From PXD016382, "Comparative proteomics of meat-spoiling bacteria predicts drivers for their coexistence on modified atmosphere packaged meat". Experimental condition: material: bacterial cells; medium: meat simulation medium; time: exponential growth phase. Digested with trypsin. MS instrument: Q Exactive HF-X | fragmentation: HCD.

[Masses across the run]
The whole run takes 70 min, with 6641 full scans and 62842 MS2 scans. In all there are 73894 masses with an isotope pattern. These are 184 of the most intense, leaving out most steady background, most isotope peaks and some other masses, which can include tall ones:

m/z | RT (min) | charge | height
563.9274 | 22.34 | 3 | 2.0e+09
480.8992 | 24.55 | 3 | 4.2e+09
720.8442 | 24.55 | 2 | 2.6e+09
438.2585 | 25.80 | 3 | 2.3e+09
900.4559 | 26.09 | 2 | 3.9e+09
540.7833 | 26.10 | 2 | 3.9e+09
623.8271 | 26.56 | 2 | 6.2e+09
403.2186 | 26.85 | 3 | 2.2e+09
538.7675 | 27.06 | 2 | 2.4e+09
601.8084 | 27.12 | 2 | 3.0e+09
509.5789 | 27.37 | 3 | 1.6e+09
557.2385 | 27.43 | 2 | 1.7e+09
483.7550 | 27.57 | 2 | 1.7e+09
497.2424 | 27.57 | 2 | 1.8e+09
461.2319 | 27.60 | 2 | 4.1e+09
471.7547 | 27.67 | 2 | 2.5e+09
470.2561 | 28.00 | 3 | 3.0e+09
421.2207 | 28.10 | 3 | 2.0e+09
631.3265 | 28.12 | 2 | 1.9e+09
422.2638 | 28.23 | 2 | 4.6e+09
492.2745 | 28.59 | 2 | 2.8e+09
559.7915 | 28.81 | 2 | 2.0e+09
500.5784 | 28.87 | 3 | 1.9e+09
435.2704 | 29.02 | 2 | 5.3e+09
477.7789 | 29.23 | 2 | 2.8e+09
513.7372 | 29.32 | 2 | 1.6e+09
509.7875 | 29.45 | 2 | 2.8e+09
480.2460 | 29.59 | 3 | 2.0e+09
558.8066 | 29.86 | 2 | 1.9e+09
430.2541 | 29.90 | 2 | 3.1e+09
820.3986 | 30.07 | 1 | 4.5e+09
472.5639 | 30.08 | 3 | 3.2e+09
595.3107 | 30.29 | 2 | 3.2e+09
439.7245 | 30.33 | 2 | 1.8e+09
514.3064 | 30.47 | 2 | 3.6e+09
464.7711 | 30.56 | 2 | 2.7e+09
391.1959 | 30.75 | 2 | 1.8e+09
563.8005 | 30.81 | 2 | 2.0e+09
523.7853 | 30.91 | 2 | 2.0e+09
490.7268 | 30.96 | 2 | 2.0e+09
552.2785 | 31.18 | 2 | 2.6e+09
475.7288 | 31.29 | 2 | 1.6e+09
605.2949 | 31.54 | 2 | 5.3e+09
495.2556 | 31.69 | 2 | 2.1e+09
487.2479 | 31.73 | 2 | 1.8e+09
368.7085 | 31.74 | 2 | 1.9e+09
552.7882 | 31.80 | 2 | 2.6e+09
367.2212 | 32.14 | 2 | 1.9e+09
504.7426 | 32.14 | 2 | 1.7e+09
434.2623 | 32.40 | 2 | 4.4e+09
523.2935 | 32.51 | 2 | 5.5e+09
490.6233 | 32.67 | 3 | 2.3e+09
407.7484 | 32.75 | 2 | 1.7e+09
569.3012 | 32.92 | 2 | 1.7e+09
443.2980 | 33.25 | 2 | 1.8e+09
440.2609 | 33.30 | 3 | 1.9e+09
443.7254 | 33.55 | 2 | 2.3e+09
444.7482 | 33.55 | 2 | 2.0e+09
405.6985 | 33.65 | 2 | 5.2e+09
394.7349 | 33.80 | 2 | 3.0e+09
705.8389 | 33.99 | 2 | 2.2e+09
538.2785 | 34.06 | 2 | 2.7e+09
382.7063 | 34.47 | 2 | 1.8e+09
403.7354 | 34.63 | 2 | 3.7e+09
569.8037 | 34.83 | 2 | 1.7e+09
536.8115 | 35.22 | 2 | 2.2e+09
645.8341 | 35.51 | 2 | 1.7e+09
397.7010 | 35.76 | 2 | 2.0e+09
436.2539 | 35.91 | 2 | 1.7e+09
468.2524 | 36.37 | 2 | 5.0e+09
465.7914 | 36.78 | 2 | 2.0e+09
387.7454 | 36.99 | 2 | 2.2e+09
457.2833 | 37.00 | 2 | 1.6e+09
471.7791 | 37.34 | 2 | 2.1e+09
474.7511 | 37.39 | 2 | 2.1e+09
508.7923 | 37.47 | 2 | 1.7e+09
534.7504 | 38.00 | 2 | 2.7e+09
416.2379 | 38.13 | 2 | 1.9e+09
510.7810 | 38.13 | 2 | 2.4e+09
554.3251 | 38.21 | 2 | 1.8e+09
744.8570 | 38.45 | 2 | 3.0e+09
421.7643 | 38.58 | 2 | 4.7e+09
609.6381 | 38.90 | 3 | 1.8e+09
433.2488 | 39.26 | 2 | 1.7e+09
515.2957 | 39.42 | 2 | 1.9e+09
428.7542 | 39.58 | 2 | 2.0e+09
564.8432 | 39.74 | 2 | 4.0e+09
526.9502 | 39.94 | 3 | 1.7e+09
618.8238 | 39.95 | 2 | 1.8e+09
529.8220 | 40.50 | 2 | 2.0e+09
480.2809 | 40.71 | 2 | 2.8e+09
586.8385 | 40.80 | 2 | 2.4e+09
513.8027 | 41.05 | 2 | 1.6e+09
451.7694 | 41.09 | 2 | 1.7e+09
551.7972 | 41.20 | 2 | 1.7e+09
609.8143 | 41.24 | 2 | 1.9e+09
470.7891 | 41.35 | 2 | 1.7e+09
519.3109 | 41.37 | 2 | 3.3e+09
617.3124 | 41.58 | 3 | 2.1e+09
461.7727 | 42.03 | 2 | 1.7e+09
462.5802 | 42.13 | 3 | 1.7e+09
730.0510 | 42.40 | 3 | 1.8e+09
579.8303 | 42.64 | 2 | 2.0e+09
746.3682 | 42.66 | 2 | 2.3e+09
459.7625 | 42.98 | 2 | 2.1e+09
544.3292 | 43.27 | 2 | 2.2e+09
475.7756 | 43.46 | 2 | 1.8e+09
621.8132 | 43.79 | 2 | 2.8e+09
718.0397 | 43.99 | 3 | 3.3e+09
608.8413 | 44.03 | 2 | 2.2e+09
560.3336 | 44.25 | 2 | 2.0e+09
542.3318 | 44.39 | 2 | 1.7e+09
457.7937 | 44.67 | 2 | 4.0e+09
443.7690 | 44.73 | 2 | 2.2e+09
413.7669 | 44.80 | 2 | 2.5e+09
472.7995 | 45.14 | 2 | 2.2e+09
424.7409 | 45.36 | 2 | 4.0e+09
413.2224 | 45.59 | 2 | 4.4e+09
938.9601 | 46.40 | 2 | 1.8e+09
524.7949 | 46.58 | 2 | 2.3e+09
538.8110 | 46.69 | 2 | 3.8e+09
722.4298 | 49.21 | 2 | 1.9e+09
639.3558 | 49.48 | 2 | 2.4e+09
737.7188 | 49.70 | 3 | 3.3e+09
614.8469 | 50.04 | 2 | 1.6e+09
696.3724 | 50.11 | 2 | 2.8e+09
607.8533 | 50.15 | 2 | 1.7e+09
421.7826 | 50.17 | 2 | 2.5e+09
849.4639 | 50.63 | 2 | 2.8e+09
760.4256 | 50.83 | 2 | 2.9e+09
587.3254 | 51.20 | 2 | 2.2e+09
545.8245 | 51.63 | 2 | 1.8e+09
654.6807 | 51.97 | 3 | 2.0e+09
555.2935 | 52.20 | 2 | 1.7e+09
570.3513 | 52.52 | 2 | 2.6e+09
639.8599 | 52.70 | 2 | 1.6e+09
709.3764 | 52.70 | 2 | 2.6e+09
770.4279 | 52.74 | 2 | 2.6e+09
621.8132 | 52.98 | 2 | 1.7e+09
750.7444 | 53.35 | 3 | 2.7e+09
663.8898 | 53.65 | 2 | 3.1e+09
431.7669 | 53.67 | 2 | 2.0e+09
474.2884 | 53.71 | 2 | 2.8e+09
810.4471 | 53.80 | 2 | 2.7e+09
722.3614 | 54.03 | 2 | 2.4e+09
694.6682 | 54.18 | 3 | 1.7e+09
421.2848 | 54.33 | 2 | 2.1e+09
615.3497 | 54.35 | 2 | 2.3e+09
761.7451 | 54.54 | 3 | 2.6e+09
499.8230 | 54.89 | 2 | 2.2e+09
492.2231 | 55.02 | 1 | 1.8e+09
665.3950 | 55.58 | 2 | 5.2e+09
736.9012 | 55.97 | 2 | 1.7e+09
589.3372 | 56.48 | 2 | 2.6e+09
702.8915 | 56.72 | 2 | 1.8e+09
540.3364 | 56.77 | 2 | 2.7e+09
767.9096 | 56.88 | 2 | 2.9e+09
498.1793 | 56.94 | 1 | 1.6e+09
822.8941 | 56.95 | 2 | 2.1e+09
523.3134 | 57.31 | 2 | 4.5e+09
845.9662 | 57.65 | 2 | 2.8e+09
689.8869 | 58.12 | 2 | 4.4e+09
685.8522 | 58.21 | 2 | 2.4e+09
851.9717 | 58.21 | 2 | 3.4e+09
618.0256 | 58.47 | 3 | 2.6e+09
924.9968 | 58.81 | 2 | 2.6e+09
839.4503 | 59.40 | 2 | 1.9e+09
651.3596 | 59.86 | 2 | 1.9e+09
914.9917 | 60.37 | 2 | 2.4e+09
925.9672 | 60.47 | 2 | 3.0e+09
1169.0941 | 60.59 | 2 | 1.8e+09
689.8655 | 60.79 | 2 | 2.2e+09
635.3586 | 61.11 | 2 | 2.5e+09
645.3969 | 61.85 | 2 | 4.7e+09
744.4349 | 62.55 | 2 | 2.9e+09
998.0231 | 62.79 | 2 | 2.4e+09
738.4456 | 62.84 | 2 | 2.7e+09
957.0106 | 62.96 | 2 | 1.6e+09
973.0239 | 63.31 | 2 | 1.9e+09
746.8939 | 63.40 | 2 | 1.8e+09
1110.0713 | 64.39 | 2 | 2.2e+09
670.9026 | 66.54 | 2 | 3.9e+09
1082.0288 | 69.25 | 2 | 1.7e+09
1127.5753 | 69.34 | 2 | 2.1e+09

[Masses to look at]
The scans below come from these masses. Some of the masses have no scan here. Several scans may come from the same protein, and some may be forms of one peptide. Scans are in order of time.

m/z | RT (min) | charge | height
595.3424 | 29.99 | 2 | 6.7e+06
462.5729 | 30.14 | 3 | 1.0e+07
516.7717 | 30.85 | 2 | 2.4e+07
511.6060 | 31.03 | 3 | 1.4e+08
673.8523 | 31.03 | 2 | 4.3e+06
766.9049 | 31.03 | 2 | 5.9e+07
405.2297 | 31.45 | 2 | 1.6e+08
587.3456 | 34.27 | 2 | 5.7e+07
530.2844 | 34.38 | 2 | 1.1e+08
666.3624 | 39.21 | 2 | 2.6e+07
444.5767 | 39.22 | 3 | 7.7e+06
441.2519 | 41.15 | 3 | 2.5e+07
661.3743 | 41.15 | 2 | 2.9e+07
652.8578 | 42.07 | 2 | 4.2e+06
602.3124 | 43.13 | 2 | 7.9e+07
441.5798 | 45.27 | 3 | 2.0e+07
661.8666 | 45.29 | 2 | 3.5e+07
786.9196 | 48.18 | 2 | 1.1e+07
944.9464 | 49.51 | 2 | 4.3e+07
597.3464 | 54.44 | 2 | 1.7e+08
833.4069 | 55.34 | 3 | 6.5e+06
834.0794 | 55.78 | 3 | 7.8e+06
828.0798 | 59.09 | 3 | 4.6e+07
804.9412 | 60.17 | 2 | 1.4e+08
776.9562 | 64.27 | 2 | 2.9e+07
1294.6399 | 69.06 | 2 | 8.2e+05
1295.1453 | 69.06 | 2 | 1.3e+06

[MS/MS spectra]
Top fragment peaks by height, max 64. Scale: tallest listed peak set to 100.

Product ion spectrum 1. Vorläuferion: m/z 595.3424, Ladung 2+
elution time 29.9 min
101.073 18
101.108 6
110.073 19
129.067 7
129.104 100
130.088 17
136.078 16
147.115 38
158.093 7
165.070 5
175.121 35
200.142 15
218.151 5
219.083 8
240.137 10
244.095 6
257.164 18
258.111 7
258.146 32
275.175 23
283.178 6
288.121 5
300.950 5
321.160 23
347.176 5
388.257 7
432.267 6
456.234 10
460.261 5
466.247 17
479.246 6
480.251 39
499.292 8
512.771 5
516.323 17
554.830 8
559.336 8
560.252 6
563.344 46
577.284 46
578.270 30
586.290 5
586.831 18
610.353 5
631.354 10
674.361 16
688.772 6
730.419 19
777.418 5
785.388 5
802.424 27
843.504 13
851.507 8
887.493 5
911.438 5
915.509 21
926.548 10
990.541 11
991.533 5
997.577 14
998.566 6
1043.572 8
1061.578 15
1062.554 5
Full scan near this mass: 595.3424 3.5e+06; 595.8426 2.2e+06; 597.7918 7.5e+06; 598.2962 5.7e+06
Fragment matches: 147.115 -> y1, 275.175 -> y2, 388.257 -> y3, 516.323 -> y4, 631.354 -> y5, 730.419 -> y6, 843.504 -> y7, 990.541 -> y8, 1061.578 -> y9, 200.142 -> b2, 347.176 -> b3, 460.261 -> b4, 559.336 -> b5, 674.361 -> b6, 802.424 -> b7, 915.509 -> b8, 1043.572 -> b9, 129.104 -> y1-H2O, 130.088 -> y1-NH3, 257.164 -> y2-H2O, 258.146 -> y2-NH3, 499.292 -> y4-NH3, 926.548 -> y8-CH4SO, 997.577 -> y9-CH4SO, 283.178 -> b3-CH4SO, 851.507 -> b8-CH4SO, 101.108 -> a1, 432.267 -> a4, 563.344 -> p-CH4SO 2+, 586.831 -> p-NH3 2+, 101.073 -> immonium Q
Proposed peptide: KAM[+15.9949]IVDQIQK
Reliability: 99%
Source protein: Glycine--tRNA ligase beta subunit (glyS, A0AAW9K0B3)

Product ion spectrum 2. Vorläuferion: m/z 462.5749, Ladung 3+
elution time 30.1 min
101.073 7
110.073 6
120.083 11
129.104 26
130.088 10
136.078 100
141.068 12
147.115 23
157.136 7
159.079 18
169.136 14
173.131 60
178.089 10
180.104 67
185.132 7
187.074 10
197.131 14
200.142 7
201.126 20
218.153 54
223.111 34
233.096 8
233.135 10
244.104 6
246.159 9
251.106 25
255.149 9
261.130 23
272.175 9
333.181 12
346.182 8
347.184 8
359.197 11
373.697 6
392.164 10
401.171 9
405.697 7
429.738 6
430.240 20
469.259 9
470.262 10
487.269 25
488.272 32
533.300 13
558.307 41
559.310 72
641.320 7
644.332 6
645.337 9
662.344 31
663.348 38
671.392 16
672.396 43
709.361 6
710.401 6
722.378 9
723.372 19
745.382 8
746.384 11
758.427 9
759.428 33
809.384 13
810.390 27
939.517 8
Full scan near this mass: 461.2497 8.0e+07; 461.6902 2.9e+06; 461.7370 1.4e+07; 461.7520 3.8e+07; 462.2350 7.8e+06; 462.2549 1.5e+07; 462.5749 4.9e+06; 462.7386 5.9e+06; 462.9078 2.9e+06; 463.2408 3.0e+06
Fragment matches: 147.115 -> y1, 469.259 -> y4, 710.401 -> y6, 939.517 -> y9, 470.262 -> y9 2+, 187.074 -> b2, 129.104 -> y1-H2O, 130.088 -> y1-NH3, 159.079 -> a2, 101.073 -> immonium Q, 110.073 -> immonium H
Proposed peptide: GEM[+15.9949]ISAAIQHQGK
Reliability: 70%
Competing matches: IFMSMLEVTEGK isolated at M+1 (5%)
Source protein: Glycine--tRNA ligase beta subunit (glyS, A0AAW9K0B3), if the peptide is right
Likely also present: LM[+15.9949]ESLDAK, 2+, precursor 461.74. Ions: 218.153 -> y2, 261.130 -> b2, 333.181 -> y3, 533.300 -> y5, 662.344 -> y6, 809.384 -> y7

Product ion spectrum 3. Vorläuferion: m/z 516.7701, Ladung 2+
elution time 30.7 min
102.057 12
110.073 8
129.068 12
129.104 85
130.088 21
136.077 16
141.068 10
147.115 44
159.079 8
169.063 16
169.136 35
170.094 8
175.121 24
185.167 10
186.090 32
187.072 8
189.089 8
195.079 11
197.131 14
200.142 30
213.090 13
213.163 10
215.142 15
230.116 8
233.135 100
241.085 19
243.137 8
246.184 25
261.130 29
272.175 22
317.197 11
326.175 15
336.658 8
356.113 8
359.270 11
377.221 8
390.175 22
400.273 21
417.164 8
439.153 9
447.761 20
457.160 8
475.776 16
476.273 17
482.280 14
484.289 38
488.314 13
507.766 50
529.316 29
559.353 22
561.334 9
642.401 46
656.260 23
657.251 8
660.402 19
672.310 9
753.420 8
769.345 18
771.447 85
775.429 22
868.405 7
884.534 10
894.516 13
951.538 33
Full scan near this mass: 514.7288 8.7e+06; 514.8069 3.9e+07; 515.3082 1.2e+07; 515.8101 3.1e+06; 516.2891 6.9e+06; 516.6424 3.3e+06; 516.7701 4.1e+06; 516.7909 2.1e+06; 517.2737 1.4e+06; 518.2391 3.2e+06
Fragment matches: 147.115 -> y1, 246.184 -> y2, 359.270 -> y3, 488.314 -> y4, 559.353 -> y5, 660.402 -> y6, 775.429 -> y7, 129.104 -> y1-H2O, 130.088 -> y1-NH3, 241.085 -> b2-NH3, 356.113 -> b3-NH3, 457.160 -> b4-NH3, 656.260 -> b6-H2O, 657.251 -> b6-NH3, 769.345 -> b7-H2O, 230.116 -> a2, 507.766 -> p-H2O 2+, 417.164 -> int EDTA, 102.057 -> immonium E
Proposed peptide: QEDTAEIVK
Reliability: 99%
Source protein: Glycine--tRNA ligase beta subunit (glyS, A0AAW9K0B3)
Likely also present: M[+15.9949]IEIEKPR, 2+, precursor 516.29. Ions: 175.121 -> y1, 261.130 -> b2, 272.175 -> y2, 390.175 -> b3, 400.273 -> y3, 529.316 -> y4, 642.401 -> y5, 771.447 -> y6, 884.534 -> y7

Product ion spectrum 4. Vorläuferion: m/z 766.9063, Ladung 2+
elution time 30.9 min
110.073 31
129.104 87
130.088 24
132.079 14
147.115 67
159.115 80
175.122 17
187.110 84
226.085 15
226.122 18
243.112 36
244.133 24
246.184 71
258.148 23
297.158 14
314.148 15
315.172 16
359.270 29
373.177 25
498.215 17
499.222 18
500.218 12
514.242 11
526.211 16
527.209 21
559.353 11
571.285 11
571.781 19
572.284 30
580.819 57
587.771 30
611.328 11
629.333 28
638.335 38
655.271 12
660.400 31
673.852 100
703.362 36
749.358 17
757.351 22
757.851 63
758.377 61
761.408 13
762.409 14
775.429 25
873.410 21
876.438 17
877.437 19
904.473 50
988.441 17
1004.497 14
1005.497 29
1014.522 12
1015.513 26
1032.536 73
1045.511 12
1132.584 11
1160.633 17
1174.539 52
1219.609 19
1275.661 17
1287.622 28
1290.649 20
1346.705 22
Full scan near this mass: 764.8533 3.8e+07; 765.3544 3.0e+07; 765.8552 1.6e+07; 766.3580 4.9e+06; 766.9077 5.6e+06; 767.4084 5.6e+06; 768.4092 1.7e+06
Compared with scan 3, this peptide measures about 500.27 Da heavier. Shared peaks include that scan's y1, y2, y3, y5, y6 and y7.
Fragment matches: 147.115 -> y1, 246.184 -> y2, 359.270 -> y3, 559.353 -> y5, 660.400 -> y6, 775.429 -> y7, 904.473 -> y8, 1032.536 -> y9, 1160.633 -> y10, 580.819 -> y10 2+, 1275.661 -> y11, 638.335 -> y11 2+, 1346.705 -> y12, 673.852 -> y12 2+, 187.110 -> b2, 258.148 -> b3, 373.177 -> b4, 629.333 -> b6, 758.377 -> b7, 873.410 -> b8, 1174.539 -> b11, 587.771 -> b11 2+, 1287.622 -> b12, 129.104 -> y1-H2O, 130.088 -> y1-NH3, 1014.522 -> y9-H2O, 1015.513 -> y9-NH3, 611.328 -> b6-H2O, 514.242 -> b10-H2O 2+, 159.115 -> a2, 244.133 -> int DK, 315.172 -> int ADK
Proposed peptide: SVADKQEDTAEIVK
Reliability: 99%
Source protein: Glycine--tRNA ligase beta subunit (glyS, A0AAW9K0B3)

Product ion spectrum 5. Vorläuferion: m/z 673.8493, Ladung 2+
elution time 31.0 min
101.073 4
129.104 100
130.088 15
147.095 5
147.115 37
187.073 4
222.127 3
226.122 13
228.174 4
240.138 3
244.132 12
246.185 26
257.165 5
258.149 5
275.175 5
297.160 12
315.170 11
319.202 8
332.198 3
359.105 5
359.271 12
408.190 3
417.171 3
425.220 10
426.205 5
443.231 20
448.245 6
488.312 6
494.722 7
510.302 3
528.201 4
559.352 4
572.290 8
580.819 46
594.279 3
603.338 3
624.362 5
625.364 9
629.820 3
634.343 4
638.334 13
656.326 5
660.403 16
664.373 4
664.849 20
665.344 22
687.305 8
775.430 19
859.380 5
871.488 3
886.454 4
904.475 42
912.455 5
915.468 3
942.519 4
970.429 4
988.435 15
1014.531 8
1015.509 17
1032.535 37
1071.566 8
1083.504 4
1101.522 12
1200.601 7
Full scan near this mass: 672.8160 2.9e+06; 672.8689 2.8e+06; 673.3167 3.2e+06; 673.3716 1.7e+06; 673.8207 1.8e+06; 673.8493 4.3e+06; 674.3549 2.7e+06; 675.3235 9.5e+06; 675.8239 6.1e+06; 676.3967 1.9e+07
Relative to scan 4, the neutral mass is about 186.11 Da lighter. The two peak together, so the shorter may have broken off the longer in the ion source. Shared peaks include that scan's y3, y5, y6, y7, y8, y9, y10 2+ and y11 2+. Shifted by that mass, divided by the ion's charge: that scan's b8 to 687.305 (b6 here), b11 to 988.435 (b9 here), b11 2+ to 494.722 (b9 2+ here), b12 to 1101.522 (b10 here).
Fragment matches: 147.115 -> y1, 246.185 -> y2, 359.271 -> y3, 488.312 -> y4, 559.352 -> y5, 660.403 -> y6, 775.430 -> y7, 904.475 -> y8, 1032.535 -> y9, 580.819 -> y10 2+, 638.334 -> y11 2+, 187.073 -> b2, 315.170 -> b3, 443.231 -> b4, 687.305 -> b6, 988.435 -> b9, 494.722 -> b9 2+, 1101.522 -> b10, 1200.601 -> b11, 129.104 -> y1-H2O, 130.088 -> y1-NH3, 228.174 -> y2-H2O, 1014.531 -> y9-H2O, 1015.509 -> y9-NH3, 629.820 -> y11-NH3 2+, 297.160 -> b3-H2O, 425.220 -> b4-H2O, 426.205 -> b4-NH3, 970.429 -> b9-H2O, 1083.504 -> b10-H2O, 664.849 -> p-H2O 2+, 665.344 -> p-NH3 2+, 244.132 -> int DK, 257.165 -> int KQ, 417.171 -> int EDTA, 101.073 -> immonium Q
Proposed peptide: ADKQEDTAEIVK
Reliability: 99%
Source protein: Glycine--tRNA ligase beta subunit (glyS, A0AAW9K0B3)

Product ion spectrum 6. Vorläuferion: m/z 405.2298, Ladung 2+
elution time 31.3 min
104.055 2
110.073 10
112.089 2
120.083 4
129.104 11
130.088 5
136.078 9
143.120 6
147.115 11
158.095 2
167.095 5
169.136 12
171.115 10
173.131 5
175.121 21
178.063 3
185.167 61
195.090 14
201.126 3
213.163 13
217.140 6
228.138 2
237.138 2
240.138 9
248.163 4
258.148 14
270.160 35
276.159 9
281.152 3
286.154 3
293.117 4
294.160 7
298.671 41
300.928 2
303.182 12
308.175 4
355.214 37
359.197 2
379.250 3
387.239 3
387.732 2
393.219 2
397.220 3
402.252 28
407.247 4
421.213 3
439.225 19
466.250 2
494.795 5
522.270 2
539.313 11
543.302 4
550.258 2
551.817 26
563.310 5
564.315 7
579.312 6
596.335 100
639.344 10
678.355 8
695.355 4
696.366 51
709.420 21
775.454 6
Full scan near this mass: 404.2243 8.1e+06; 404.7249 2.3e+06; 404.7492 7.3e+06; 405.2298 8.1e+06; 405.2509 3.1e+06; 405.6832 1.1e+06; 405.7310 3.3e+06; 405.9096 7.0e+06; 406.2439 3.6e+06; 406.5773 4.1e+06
Fragment matches: 147.115 -> y1, 276.159 -> y2, 439.225 -> y3, 639.344 -> y5, 696.366 -> y6, 171.115 -> b2, 258.148 -> b3, 129.104 -> y1-H2O, 130.088 -> y1-NH3, 421.213 -> y3-H2O, 678.355 -> y6-H2O, 240.138 -> b3-H2O, 143.120 -> a2, 136.078 -> immonium Y
Proposed peptide: IGSIYEK
Reliability: 99%
Source protein: Glycine--tRNA ligase beta subunit (glyS, A0AAW9K0B3)

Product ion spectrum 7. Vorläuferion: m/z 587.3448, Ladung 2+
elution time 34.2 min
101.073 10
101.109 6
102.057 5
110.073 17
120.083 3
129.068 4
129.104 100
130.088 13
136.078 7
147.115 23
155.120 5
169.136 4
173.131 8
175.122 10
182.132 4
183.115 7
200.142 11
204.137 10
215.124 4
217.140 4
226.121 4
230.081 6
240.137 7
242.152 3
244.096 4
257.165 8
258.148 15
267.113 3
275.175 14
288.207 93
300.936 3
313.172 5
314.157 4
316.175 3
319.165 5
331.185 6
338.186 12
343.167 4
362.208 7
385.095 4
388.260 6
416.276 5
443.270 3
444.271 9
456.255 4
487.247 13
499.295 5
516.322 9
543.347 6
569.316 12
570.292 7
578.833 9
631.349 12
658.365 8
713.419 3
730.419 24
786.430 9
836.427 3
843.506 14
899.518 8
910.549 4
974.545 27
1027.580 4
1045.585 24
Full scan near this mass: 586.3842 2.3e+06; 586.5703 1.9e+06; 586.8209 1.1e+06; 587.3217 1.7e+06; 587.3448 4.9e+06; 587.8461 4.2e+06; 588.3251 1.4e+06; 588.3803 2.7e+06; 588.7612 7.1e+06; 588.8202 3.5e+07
Compared with scan 1, this peptide measures about 16.00 Da lighter. Recurring here: scan 1's b2, y1, y2, y3, y4, y5, y6 and y7. Moved by the same mass: scan 1's b3 to 331.185, b4 to 444.271, b6 to 658.365, b7 to 786.430, b8 to 899.518.
Fragment matches: 147.115 -> y1, 275.175 -> y2, 388.260 -> y3, 516.322 -> y4, 631.349 -> y5, 316.175 -> y5 2+, 730.419 -> y6, 843.506 -> y7, 974.545 -> y8, 1045.585 -> y9, 200.142 -> b2, 331.185 -> b3, 444.271 -> b4, 658.365 -> b6, 786.430 -> b7, 899.518 -> b8, 1027.580 -> b9, 129.104 -> y1-H2O, 130.088 -> y1-NH3, 257.165 -> y2-H2O, 258.148 -> y2-NH3, 499.295 -> y4-NH3, 182.132 -> b2-H2O, 183.115 -> b2-NH3, 313.172 -> b3-H2O, 314.157 -> b3-NH3, 101.109 -> a1, 416.276 -> a4, 578.833 -> p-NH3 2+, 242.152 -> int QI, 244.096 -> int DQ, 343.167 -> int VDQ, 456.255 -> int IVDQ, 101.073 -> immonium Q
Proposed peptide: KAMIVDQIQK
Reliability: 99%
Source protein: Glycine--tRNA ligase beta subunit (glyS, A0AAW9K0B3)

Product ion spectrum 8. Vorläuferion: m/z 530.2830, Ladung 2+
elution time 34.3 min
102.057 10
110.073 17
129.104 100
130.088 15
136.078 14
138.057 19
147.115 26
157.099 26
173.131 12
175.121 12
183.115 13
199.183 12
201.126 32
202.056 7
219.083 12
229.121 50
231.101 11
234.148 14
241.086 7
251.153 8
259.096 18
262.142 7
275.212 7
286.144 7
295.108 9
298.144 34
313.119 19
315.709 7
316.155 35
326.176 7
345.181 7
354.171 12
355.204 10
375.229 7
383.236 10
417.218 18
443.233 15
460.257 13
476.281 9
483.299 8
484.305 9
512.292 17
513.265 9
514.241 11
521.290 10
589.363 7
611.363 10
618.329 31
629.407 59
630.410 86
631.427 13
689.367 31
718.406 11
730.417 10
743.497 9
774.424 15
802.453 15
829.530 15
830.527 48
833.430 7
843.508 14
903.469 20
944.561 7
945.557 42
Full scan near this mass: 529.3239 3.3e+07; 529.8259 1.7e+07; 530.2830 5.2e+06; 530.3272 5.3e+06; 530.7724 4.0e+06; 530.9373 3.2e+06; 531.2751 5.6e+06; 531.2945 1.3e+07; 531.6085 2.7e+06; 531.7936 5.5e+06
Fragment matches: 147.115 -> y1, 262.142 -> y2, 375.229 -> y3, 512.292 -> y4, 611.363 -> y5, 774.424 -> y6, 903.469 -> y7, 157.099 -> b2, 286.144 -> b3, 130.088 -> y1-NH3, 443.233 -> y7-H2O 2+, 129.104 -> a2, 102.057 -> immonium E, 110.073 -> immonium H, 136.078 -> immonium Y
Proposed peptide: GVEYVHIDK
Reliability: 99%
Source protein: Glycine--tRNA ligase beta subunit (glyS, A0AAW9K0B3)
Likely also present: IDSLPSGLKK, 2+, precursor 529.32. Ions: 229.121 -> b2, 275.212 -> y2, 316.155 -> b3, 629.407 -> y6, 829.530 -> y8, 944.561 -> y9

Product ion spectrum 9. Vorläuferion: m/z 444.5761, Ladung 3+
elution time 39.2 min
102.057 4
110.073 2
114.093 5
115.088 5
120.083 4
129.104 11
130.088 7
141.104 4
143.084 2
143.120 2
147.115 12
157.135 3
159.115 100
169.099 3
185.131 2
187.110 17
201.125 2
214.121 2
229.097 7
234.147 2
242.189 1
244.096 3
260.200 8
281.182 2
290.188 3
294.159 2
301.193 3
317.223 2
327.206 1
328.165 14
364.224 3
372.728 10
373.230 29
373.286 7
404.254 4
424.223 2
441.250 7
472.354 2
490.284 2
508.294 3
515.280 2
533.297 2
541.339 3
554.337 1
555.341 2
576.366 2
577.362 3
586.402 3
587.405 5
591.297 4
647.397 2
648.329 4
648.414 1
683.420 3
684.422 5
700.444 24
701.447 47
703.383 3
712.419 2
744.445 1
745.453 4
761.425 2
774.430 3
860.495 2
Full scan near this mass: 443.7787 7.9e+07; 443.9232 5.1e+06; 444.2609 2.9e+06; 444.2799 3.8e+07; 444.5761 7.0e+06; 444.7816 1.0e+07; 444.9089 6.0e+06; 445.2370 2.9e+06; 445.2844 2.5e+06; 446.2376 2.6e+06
Fragment matches: 147.115 -> y1, 234.147 -> y2, 591.297 -> y5, 242.189 -> b2, 541.339 -> b5, 129.104 -> y1-H2O, 130.088 -> y1-NH3, 102.057 -> immonium E
Proposed peptide: KIALDAEGNWSK
Reliability: 90%
Source protein: Glycine--tRNA ligase beta subunit (glyS, A0AAW9K0B3)

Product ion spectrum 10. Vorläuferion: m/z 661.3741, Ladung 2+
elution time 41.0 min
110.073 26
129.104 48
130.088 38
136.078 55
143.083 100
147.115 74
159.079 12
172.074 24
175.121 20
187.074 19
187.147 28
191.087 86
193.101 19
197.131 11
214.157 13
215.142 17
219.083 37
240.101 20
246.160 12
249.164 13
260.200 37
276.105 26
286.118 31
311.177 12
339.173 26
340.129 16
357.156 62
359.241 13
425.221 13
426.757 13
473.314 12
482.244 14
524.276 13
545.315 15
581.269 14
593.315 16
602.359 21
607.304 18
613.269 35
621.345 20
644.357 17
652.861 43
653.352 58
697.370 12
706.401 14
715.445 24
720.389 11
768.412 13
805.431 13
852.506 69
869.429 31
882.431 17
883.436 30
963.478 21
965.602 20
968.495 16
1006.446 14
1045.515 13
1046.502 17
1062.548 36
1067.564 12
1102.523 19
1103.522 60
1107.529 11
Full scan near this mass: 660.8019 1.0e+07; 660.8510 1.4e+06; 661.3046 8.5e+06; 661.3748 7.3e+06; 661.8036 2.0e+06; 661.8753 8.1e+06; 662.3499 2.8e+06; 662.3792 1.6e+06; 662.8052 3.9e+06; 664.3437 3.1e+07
Fragment matches: 147.115 -> y1, 260.200 -> y2, 473.314 -> y4, 602.359 -> y5, 715.445 -> y6, 852.506 -> y7, 426.757 -> y7 2+, 172.074 -> b2, 286.118 -> b3, 357.156 -> b4, 607.304 -> b6, 720.389 -> b7, 425.221 -> b8 2+, 963.478 -> b9, 482.244 -> b9 2+, 1062.548 -> b10, 129.104 -> y1-H2O, 130.088 -> y1-NH3, 340.129 -> b4-NH3, 1045.515 -> b10-NH3, 652.861 -> p-NH3 2+, 110.073 -> immonium H
Proposed peptide: NGNAIHIENVIK
Reliability: 99%
Source protein: Glycine--tRNA ligase beta subunit (glyS, A0AAW9K0B3)
Likely also present: SMGYDATATFEK, 2+, precursor 660.80. Ions: 219.083 -> b2, 276.105 -> b3, 524.276 -> y4, 882.431 -> y8, 1102.523 -> y10

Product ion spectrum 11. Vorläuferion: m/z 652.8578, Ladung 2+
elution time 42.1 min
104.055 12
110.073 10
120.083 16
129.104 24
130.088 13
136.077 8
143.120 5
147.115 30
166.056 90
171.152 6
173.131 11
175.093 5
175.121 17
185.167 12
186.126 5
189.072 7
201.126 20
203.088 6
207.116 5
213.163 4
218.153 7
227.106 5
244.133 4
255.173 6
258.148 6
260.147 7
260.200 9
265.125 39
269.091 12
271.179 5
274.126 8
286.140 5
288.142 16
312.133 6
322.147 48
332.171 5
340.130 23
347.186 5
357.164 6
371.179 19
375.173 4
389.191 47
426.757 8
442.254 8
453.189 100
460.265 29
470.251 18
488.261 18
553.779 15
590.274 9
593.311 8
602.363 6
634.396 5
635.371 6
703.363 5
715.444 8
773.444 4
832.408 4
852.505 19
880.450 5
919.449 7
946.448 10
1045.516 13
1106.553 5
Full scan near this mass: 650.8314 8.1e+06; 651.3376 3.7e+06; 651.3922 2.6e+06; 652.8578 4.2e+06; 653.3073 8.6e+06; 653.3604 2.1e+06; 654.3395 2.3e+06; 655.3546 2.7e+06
Fragment matches: 147.115 -> y1, 260.200 -> y2, 602.363 -> y5, 715.444 -> y6, 852.505 -> y7, 426.757 -> y7 2+, 269.091 -> b3, 340.130 -> b4, 590.274 -> b6, 703.363 -> b7, 832.408 -> b8, 946.448 -> b9, 1045.516 -> b10, 129.104 -> y1-H2O, 130.088 -> y1-NH3, 312.133 -> a4, 110.073 -> immonium H
Proposed peptide: N[-17.0265]GNAIHIENVIK
Reliability: 35%
Competing matches: NGN[-17.0265]AIHIENVIK (35%)
Source protein: Glycine--tRNA ligase beta subunit (glyS, A0AAW9K0B3), if the peptide is right

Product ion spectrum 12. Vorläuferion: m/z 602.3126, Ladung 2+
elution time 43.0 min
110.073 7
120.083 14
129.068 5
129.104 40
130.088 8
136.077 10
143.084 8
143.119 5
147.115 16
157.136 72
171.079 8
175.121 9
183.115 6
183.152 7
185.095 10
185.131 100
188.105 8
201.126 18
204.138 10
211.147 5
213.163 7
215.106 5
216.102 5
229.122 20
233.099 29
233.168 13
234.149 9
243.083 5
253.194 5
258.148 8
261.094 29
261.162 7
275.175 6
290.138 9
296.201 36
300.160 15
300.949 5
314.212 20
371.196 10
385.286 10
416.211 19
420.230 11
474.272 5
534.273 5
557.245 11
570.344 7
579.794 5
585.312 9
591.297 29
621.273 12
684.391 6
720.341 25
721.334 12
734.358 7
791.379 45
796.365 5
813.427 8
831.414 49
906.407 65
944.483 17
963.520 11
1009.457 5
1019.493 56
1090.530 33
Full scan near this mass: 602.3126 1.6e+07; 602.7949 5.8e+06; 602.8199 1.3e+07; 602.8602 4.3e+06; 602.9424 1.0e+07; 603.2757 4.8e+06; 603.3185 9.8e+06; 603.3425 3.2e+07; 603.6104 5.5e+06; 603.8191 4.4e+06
Compared with scan 9, this peptide measures about 128.10 Da lighter. Shared peaks include that scan's y1, y2 and y5.
Fragment matches: 147.115 -> y1, 234.149 -> y2, 420.230 -> y3, 534.273 -> y4, 591.297 -> y5, 720.341 -> y6, 791.379 -> y7, 906.407 -> y8, 1019.493 -> y9, 1090.530 -> y10, 185.131 -> b2, 129.104 -> y1-H2O, 130.088 -> y1-NH3, 157.136 -> a2, 201.126 -> int LD-CO, 229.122 -> int LD, 300.160 -> int ALD, 371.196 -> int ALDA
Proposed peptide: IALDAEGNWSK
Reliability: 99%
Source protein: Glycine--tRNA ligase beta subunit (glyS, A0AAW9K0B3)

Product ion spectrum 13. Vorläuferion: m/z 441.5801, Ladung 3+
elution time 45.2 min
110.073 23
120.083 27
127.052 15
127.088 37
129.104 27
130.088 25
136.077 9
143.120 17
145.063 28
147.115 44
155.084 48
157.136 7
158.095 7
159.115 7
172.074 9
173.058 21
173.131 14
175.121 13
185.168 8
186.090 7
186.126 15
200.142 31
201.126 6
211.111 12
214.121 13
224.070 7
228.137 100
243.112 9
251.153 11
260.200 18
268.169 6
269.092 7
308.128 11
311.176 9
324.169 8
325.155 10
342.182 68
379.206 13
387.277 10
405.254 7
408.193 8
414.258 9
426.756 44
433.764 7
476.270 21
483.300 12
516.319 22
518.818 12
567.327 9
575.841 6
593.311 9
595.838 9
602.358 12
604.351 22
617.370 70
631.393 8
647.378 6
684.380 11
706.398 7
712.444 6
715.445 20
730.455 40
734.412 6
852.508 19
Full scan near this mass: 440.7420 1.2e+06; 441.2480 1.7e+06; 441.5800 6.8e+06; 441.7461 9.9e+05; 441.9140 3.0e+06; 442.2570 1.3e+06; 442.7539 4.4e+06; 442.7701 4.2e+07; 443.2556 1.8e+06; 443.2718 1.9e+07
Relative to scan 10, this peptide measures about 0.98 Da heavier. Recurring here: that scan's y1, y2, y5, y6, y7 and y7 2+. Shifted by that mass: that scan's b2 to 173.058.
Fragment matches: 147.115 -> y1, 260.200 -> y2, 602.358 -> y5, 715.445 -> y6, 852.508 -> y7, 426.756 -> y7 2+, 483.300 -> y8 2+, 518.818 -> y9 2+, 575.841 -> y10 2+, 604.351 -> y11 2+, 173.058 -> b2, 129.104 -> y1-H2O, 130.088 -> y1-NH3, 567.327 -> y10-NH3 2+, 595.838 -> y11-NH3 2+, 269.092 -> b3-H2O, 145.063 -> a2, 243.112 -> int GNA, 110.073 -> immonium H
Proposed peptide: N[+0.9840]GNAIHIENVIK
Reliability: 98%
Source protein: Glycine--tRNA ligase beta subunit (glyS, A0AAW9K0B3)

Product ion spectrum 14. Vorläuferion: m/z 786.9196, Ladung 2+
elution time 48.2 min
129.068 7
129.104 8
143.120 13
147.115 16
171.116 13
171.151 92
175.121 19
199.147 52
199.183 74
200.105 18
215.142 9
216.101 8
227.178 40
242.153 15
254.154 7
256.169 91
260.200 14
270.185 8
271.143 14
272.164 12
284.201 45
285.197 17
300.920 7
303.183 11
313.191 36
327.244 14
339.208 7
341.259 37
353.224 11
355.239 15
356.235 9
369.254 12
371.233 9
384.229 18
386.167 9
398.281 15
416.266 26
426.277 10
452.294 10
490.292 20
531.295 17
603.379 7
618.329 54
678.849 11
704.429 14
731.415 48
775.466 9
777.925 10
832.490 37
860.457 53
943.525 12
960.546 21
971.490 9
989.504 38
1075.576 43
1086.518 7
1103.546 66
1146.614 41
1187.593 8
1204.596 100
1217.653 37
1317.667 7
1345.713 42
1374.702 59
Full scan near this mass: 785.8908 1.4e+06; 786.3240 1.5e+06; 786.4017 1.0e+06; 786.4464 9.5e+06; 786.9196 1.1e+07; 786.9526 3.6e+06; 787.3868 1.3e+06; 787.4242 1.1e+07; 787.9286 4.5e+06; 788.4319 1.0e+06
Fragment matches: 175.121 -> y1, 303.183 -> y2, 416.266 -> y3, 531.295 -> y4, 618.329 -> y5, 731.415 -> y6, 860.457 -> y7, 989.504 -> y8, 1103.546 -> y9, 1204.596 -> y10, 1374.702 -> y12, 199.147 -> b2, 256.169 -> b3, 369.254 -> b4, 971.490 -> y8-H2O, 1086.518 -> y9-NH3, 678.849 -> y12-H2O 2+, 452.294 -> b5-H2O, 171.151 -> a2, 341.259 -> a4, 777.925 -> p-H2O 2+, 143.120 -> int GL-CO, 171.116 -> int GL, 215.142 -> int LT, 216.101 -> int TN, 242.153 -> int LQ, 254.154 -> int GLT-H2O, 270.185 -> int VGL, 272.164 -> int GLT, 371.233 -> int VGLT
Proposed peptide: VVGLTNEELSDLQR
Reliability: 90%
Source protein: Glycine--tRNA ligase beta subunit (glyS, A0AAW9K0B3)
Likely also present: ILGAAADQGATLTEIK, 2+, precursor 786.45. Ions: 147.115 -> y1, 227.178 -> b2, 260.200 -> y2, 284.201 -> b3, 355.239 -> b4, 426.277 -> b5, 490.292 -> y4, 603.379 -> y5, 704.429 -> y6, 775.466 -> y7, 832.490 -> y8, 960.546 -> y9, 1075.576 -> y10, 1146.614 -> y11, 1217.653 -> y12, 1345.713 -> y14

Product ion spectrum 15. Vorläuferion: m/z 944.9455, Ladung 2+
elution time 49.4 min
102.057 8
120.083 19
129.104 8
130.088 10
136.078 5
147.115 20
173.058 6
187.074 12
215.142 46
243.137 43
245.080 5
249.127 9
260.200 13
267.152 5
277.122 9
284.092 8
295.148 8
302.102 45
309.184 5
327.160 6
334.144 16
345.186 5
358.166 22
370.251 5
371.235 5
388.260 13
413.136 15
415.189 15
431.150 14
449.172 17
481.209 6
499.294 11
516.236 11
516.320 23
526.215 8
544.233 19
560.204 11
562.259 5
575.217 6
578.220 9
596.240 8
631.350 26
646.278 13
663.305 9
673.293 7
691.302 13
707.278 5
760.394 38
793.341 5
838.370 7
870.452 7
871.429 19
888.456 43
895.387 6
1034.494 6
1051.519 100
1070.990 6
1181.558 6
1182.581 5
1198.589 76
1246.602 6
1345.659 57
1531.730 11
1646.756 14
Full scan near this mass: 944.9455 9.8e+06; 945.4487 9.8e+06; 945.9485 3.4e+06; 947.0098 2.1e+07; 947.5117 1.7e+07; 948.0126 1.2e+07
Fragment matches: 147.115 -> y1, 260.200 -> y2, 388.260 -> y3, 516.320 -> y4, 631.350 -> y5, 760.394 -> y6, 888.456 -> y7, 1051.519 -> y8, 1198.589 -> y9, 1345.659 -> y10, 1531.730 -> y12, 1646.756 -> y13, 243.137 -> b2, 358.166 -> b3, 415.189 -> b4, 544.233 -> b5, 691.302 -> b6, 838.370 -> b7, 129.104 -> y1-H2O, 130.088 -> y1-NH3, 370.251 -> y3-H2O, 371.235 -> y3-NH3, 499.294 -> y4-NH3, 871.429 -> y7-NH3, 1034.494 -> y8-NH3, 1181.558 -> y9-NH3, 673.293 -> b6-H2O, 215.142 -> a2, 516.236 -> a5, 663.305 -> a6, 173.058 -> int DG, 187.074 -> int GE, 245.080 -> int ED, 249.127 -> int EF-CO, 267.152 -> int FF-CO, 277.122 -> int EF, 284.092 -> int EDG-H2O, 295.148 -> int FF, 302.102 -> int EDG, 334.144 -> int GEF, 431.150 -> int EDGE, 449.172 -> int DGEF, 102.057 -> immonium E, 120.083 -> immonium F, 136.078 -> immonium Y
Proposed peptide: LEDGEFFYQEDQQIK
Reliability: 99%
Source protein: Glycine--tRNA ligase beta subunit (glyS, A0AAW9K0B3)

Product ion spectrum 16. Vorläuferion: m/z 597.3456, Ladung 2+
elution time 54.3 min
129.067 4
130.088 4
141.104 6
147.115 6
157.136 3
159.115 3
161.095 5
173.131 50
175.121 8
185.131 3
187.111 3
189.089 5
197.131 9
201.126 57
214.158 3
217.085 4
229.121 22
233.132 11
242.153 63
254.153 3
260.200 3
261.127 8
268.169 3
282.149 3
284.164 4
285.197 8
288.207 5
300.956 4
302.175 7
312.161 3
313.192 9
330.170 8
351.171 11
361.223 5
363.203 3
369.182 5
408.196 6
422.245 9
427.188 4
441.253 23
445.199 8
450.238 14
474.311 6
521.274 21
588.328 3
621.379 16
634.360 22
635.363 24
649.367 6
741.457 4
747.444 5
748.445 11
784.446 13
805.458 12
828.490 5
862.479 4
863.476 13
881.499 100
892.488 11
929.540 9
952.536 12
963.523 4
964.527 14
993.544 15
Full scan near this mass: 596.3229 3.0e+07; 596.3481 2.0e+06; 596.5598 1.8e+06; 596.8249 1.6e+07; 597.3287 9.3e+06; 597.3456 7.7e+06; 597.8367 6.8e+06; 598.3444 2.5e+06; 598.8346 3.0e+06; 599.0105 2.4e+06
Fragment matches: 175.121 -> y1, 361.223 -> y3, 474.311 -> y4, 621.379 -> y5, 784.446 -> y6, 881.499 -> y7, 441.253 -> y7 2+, 952.536 -> y8, 129.067 -> b2, 242.153 -> b3, 313.192 -> b4, 214.158 -> a3, 285.197 -> a4, 408.196 -> int PYF
Proposed peptide: GALAPYFISVR
Reliability: 99%
Source protein: Glycine--tRNA ligase beta subunit (glyS, A0AAW9K0B3)
Likely also present: DLTDILASSTR, 2+, precursor 596.32. Ions: 229.121 -> b2, 330.170 -> b3, 363.203 -> y3, 445.199 -> b4, 450.238 -> y4, 521.274 -> y5, 634.360 -> y6, 747.444 -> y7, 862.479 -> y8, 963.523 -> y9

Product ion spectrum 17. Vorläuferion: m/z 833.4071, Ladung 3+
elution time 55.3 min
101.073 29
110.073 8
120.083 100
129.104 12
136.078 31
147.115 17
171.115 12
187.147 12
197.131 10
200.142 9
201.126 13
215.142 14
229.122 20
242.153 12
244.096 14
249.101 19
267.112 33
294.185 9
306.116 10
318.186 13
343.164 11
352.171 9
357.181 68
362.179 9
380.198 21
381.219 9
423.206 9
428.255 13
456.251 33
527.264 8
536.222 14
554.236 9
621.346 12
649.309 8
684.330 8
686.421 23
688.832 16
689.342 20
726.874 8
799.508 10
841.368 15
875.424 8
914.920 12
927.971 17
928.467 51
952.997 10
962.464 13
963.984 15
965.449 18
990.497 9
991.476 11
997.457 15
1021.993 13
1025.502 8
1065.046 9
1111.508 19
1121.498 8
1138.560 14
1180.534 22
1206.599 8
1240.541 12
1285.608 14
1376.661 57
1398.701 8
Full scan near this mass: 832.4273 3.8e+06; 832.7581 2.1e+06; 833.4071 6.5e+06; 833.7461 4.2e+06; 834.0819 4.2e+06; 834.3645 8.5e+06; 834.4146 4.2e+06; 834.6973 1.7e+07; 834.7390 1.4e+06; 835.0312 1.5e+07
Fragment matches: 147.115 -> y1, 294.185 -> y2, 381.219 -> y3, 689.342 -> y6, 875.424 -> y7, 962.464 -> y8, 1180.534 -> y10, 1376.661 -> y12, 688.832 -> y12 2+, 914.920 -> y16 2+, 965.449 -> y17 2+, 1021.993 -> y18 2+, 229.122 -> b2, 357.181 -> b3, 456.251 -> b4, 129.104 -> y1-H2O, 201.126 -> a2, 428.255 -> a4, 187.147 -> int IT-CO, 197.131 -> int PV, 215.142 -> int IT, 244.096 -> int DQ, 306.116 -> int TGM[+15.9949], 343.164 -> int DQV, 101.073 -> immonium Q, 110.073 -> immonium H, 120.083 -> immonium F
Proposed peptide: LDQVITGM[+15.9949]TFPVSMSWGNHSFK
Reliability: 90%
Source protein: Glycine--tRNA ligase beta subunit (glyS, A0AAW9K0B3)

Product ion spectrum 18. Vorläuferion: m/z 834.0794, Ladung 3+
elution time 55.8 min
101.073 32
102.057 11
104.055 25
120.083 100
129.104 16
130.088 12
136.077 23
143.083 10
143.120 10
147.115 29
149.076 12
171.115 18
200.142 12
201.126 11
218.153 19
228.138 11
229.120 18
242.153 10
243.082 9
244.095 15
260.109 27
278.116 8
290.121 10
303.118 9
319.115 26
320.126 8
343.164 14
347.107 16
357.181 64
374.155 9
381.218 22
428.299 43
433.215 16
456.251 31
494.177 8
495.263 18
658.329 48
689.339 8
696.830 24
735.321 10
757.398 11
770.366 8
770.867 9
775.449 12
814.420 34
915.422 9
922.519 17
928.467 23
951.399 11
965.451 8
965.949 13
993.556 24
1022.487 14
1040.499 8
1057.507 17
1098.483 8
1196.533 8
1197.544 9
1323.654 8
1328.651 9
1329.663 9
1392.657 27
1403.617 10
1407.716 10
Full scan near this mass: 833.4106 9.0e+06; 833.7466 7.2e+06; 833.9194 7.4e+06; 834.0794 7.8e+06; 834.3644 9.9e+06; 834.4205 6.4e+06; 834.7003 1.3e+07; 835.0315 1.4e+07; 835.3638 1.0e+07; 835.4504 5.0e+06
Fragment matches: 147.115 -> y1, 381.218 -> y3, 689.339 -> y6, 1196.533 -> y10, 1392.657 -> y12, 696.830 -> y12 2+, 770.366 -> y13 2+, 965.451 -> y17 2+, 229.120 -> b2, 357.181 -> b3, 456.251 -> b4, 129.104 -> y1-H2O, 130.088 -> y1-NH3, 1328.651 -> y12-CH4SO, 201.126 -> a2, 290.121 -> int TGM, 343.164 -> int DQV, 101.073 -> immonium Q, 104.055 -> immonium M, 120.083 -> immonium F, 770.867 -> y13 2+ isotope, 965.949 -> y17 2+ isotope, 1197.544 -> y10 isotope, 1329.663 -> y12-CH4SO isotope
Proposed peptide: LDQVITGMTFPVSM[+15.9949]SWGNHSFK isolated at M+2
Reliability: 85%
Source protein: Glycine--tRNA ligase beta subunit (glyS, A0AAW9K0B3)

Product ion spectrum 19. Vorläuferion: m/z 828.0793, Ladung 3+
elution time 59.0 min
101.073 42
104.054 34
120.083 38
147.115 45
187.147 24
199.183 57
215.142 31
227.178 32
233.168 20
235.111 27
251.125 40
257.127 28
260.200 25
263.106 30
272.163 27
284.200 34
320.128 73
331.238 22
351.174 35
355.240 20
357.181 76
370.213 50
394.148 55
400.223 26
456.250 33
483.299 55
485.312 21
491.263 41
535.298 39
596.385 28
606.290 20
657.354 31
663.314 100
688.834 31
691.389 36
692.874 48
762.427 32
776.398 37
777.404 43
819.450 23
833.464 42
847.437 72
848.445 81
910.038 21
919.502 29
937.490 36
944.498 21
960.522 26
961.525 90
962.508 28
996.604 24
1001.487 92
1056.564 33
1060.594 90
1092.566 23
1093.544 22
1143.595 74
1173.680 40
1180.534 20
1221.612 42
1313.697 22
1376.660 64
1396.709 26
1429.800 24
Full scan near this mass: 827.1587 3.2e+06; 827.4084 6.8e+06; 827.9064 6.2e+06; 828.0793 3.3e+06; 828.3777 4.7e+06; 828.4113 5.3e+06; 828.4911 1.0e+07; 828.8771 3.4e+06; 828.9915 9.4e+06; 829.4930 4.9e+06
Compared with scan 17, the neutral mass is about 15.98 Da lighter. Shared peaks include that scan's b3, b4, y1, y10, y12 and y12 2+.
Fragment matches: 147.115 -> y1, 1180.534 -> y10, 1376.660 -> y12, 688.834 -> y12 2+, 357.181 -> b3, 456.250 -> b4, 101.073 -> immonium Q, 104.054 -> immonium M, 120.083 -> immonium F
Proposed peptide: LDQVITGMTFPVSMSWGNHSFK
Reliability: 60%
Source protein: Glycine--tRNA ligase beta subunit (glyS, A0AAW9K0B3), if the peptide is right

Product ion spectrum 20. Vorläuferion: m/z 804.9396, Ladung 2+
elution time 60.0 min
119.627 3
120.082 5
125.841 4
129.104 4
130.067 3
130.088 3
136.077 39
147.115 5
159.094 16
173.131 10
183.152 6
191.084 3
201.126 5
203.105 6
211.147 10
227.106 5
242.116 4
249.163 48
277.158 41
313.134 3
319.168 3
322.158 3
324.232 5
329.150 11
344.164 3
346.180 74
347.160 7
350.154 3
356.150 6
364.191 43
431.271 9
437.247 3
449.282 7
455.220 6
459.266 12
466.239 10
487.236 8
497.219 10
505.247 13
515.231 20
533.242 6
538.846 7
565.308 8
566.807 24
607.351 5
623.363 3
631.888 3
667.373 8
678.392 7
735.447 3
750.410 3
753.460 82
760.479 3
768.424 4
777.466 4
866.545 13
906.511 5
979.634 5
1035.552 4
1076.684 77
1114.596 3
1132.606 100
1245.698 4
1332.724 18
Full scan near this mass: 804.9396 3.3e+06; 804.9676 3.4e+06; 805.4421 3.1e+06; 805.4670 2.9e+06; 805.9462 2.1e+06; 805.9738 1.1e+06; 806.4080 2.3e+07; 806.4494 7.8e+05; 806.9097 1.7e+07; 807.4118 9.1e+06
Fragment matches: 147.115 -> y1, 466.239 -> y4, 565.308 -> y5, 678.392 -> y6, 777.466 -> y7, 906.511 -> y8, 1035.552 -> y9, 1132.606 -> y10, 566.807 -> y10 2+, 1245.698 -> y11, 1332.724 -> y12, 277.158 -> b2, 364.191 -> b3, 129.104 -> y1-H2O, 130.088 -> y1-NH3, 1114.596 -> y10-H2O, 346.180 -> b3-H2O, 459.266 -> b4-H2O, 249.163 -> a2, 173.131 -> int LS-CO, 183.152 -> int IP-CO, 201.126 -> int LS, 211.147 -> int IP, 227.106 -> int PE, 356.150 -> int PEE, 455.220 -> int PEEV, 667.373 -> int PEEVLV, 136.077 -> immonium Y
Proposed peptide: YLSIPEEVLVTSMK
Reliability: 99%
Source protein: Glycine--tRNA ligase beta subunit (glyS, A0AAW9K0B3)

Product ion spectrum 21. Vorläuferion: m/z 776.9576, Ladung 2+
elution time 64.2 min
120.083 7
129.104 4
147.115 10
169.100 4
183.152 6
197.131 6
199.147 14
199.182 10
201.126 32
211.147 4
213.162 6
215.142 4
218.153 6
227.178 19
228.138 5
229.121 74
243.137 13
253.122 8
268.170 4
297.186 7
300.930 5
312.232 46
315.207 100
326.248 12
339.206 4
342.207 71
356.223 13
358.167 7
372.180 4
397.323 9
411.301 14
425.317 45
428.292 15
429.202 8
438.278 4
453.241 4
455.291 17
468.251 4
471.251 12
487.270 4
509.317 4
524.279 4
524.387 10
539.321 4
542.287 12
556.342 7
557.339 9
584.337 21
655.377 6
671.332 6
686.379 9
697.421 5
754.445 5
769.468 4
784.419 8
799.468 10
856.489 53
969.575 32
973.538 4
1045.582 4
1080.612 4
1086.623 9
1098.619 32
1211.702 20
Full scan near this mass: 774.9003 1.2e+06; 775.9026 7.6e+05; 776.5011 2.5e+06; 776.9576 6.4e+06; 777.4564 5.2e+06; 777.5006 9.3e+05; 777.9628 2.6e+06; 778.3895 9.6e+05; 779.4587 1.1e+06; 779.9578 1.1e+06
Fragment matches: 147.115 -> y1, 218.153 -> y2, 315.207 -> y3, 428.292 -> y4, 557.339 -> y5, 686.379 -> y6, 799.468 -> y7, 856.489 -> y8, 969.575 -> y9, 1098.619 -> y10, 1211.702 -> y11, 229.121 -> b2, 342.207 -> b3, 455.291 -> b4, 584.337 -> b5, 697.421 -> b6, 754.445 -> b7, 129.104 -> y1-H2O, 539.321 -> y5-H2O, 1080.612 -> y10-H2O, 201.126 -> a2, 556.342 -> a5, 169.100 -> int PA, 183.152 -> int IP-CO, 199.182 -> int LL-CO, 211.147 -> int IP, 215.142 -> int LE-CO, 227.178 -> int LL, 243.137 -> int LE, 356.223 -> int LLE, 372.180 -> int LEE, 429.202 -> int GLEE
Proposed peptide: DLLLEIGLEEIPAK
Reliability: 99%
Source protein: Glycine--tRNA ligase beta subunit (glyS, A0AAW9K0B3)

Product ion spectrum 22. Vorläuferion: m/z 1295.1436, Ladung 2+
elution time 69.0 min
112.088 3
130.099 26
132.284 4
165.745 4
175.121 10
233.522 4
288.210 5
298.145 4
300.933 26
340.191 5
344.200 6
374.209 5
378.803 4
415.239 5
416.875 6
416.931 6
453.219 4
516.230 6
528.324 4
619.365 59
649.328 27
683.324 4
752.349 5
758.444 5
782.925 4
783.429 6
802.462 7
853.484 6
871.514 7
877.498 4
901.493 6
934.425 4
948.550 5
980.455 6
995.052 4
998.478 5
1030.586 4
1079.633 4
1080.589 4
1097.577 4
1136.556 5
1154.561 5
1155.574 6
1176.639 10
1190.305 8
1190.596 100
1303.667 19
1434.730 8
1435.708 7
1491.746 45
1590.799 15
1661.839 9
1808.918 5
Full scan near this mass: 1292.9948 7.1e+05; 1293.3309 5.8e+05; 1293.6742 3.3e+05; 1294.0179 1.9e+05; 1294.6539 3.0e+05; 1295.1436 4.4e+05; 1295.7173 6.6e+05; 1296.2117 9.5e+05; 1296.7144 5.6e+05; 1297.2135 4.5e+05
Fragment matches: 175.121 -> y1, 288.210 -> y2, 619.365 -> y5, 1190.596 -> y11, 1303.667 -> y12, 1434.730 -> y13, 1491.746 -> y14, 1590.799 -> y15, 1661.839 -> y16, 1808.918 -> y17, 998.478 -> b9, 1154.561 -> b11, 298.145 -> b3-H2O, 980.455 -> b9-H2O, 1136.556 -> b11-H2O, 453.219 -> int SFFA, 112.088 -> immonium R-NH3, 1155.574 -> b11 isotope
Proposed peptide: LDSVMSFFAVGMIPTGSNDPYALR isolated at M+1
Reliability: 90%
Source protein: Glycine--tRNA ligase beta subunit (glyS, A0AAW9K0B3)

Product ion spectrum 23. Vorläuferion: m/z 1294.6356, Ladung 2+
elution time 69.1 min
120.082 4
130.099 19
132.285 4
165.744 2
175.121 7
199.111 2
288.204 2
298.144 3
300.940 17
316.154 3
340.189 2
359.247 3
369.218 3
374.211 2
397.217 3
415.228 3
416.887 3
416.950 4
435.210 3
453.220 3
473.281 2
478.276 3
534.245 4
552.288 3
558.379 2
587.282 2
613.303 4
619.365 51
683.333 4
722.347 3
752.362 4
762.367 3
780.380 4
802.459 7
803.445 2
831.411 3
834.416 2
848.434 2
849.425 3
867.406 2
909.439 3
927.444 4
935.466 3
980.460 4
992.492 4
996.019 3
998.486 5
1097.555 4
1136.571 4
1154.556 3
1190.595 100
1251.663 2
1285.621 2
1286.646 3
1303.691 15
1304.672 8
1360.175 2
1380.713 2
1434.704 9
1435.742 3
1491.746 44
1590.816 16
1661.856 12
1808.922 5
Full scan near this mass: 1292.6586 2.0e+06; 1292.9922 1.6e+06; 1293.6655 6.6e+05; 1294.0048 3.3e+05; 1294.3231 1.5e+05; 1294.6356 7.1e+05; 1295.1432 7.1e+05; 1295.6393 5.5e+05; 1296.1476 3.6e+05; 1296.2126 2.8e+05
Fragment matches: 175.121 -> y1, 288.204 -> y2, 359.247 -> y3, 619.365 -> y5, 848.434 -> y7, 935.466 -> y8, 992.492 -> y9, 1190.595 -> y11, 1303.691 -> y12, 1434.704 -> y13, 1491.746 -> y14, 1590.816 -> y15, 1661.856 -> y16, 1808.922 -> y17, 316.154 -> b3, 415.228 -> b4, 780.380 -> b7, 927.444 -> b8, 998.486 -> b9, 1097.555 -> b10, 1154.556 -> b11, 1285.621 -> b12, 831.411 -> y7-NH3, 1286.646 -> y12-NH3, 298.144 -> b3-H2O, 397.217 -> b4-H2O, 762.367 -> b7-H2O, 909.439 -> b8-H2O, 980.460 -> b9-H2O, 1136.571 -> b11-H2O, 199.111 -> int PT, 369.218 -> int IPTG, 453.220 -> int SFFA, 120.082 -> immonium F
Proposed peptide: LDSVMSFFAVGMIPTGSNDPYALR
Reliability: 90%
Source protein: Glycine--tRNA ligase beta subunit (glyS, A0AAW9K0B3)

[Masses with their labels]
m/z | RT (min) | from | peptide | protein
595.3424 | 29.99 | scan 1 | KAM[+15.9949]IVDQIQK | glyS
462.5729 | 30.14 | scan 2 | GEM[+15.9949]ISAAIQHQGK (uncertain) | glyS, if the peptide is right
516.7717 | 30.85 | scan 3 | QEDTAEIVK | glyS
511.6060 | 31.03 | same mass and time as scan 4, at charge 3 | SVADKQEDTAEIVK | glyS
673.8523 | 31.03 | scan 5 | ADKQEDTAEIVK | glyS
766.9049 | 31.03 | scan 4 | SVADKQEDTAEIVK | glyS
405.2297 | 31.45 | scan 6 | IGSIYEK | glyS
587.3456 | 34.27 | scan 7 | KAMIVDQIQK | glyS
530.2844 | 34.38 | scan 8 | GVEYVHIDK | glyS
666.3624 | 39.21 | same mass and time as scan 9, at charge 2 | KIALDAEGNWSK | glyS
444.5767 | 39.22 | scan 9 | KIALDAEGNWSK | glyS
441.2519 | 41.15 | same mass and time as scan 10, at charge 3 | NGNAIHIENVIK | glyS
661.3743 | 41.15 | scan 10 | NGNAIHIENVIK | glyS
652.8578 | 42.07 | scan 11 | N[-17.0265]GNAIHIENVIK (only a guess) | glyS, if the peptide is right
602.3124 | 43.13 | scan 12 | IALDAEGNWSK | glyS
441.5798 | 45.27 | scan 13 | N[+0.9840]GNAIHIENVIK | glyS
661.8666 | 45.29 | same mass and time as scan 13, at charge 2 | N[+0.9840]GNAIHIENVIK | glyS
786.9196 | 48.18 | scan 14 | VVGLTNEELSDLQR | glyS
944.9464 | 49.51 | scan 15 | LEDGEFFYQEDQQIK | glyS
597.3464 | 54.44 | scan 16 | GALAPYFISVR | glyS
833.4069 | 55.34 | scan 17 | LDQVITGM[+15.9949]TFPVSMSWGNHSFK | glyS
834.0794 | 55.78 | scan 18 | LDQVITGMTFPVSM[+15.9949]SWGNHSFK isolated at M+2 | glyS
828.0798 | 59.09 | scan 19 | LDQVITGMTFPVSMSWGNHSFK (uncertain) | glyS, if the peptide is right
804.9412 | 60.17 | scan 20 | YLSIPEEVLVTSMK | glyS
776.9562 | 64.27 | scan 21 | DLLLEIGLEEIPAK | glyS
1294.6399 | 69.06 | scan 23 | LDSVMSFFAVGMIPTGSNDPYALR | glyS
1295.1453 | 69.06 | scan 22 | LDSVMSFFAVGMIPTGSNDPYALR isolated at M+1 | glyS

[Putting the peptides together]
- Scans 1, 3, 4, 5, 6, 7, 8, 9, 10, 12, 13, 14, 15, 16, 17, 18, 20, 21, 22 and 23: 16 peptides of Glycine--tRNA ligase beta subunit (glyS, A0AAW9K0B3). These scans cover residues 4-17, 59-72, 77-88, 111-119, 133-154, 219-228, 265-278, 291-313, 323-337, 354-360, 374-387 and 457-480 of its 694 residues. Scans 2, 11 and 19 may belong here too.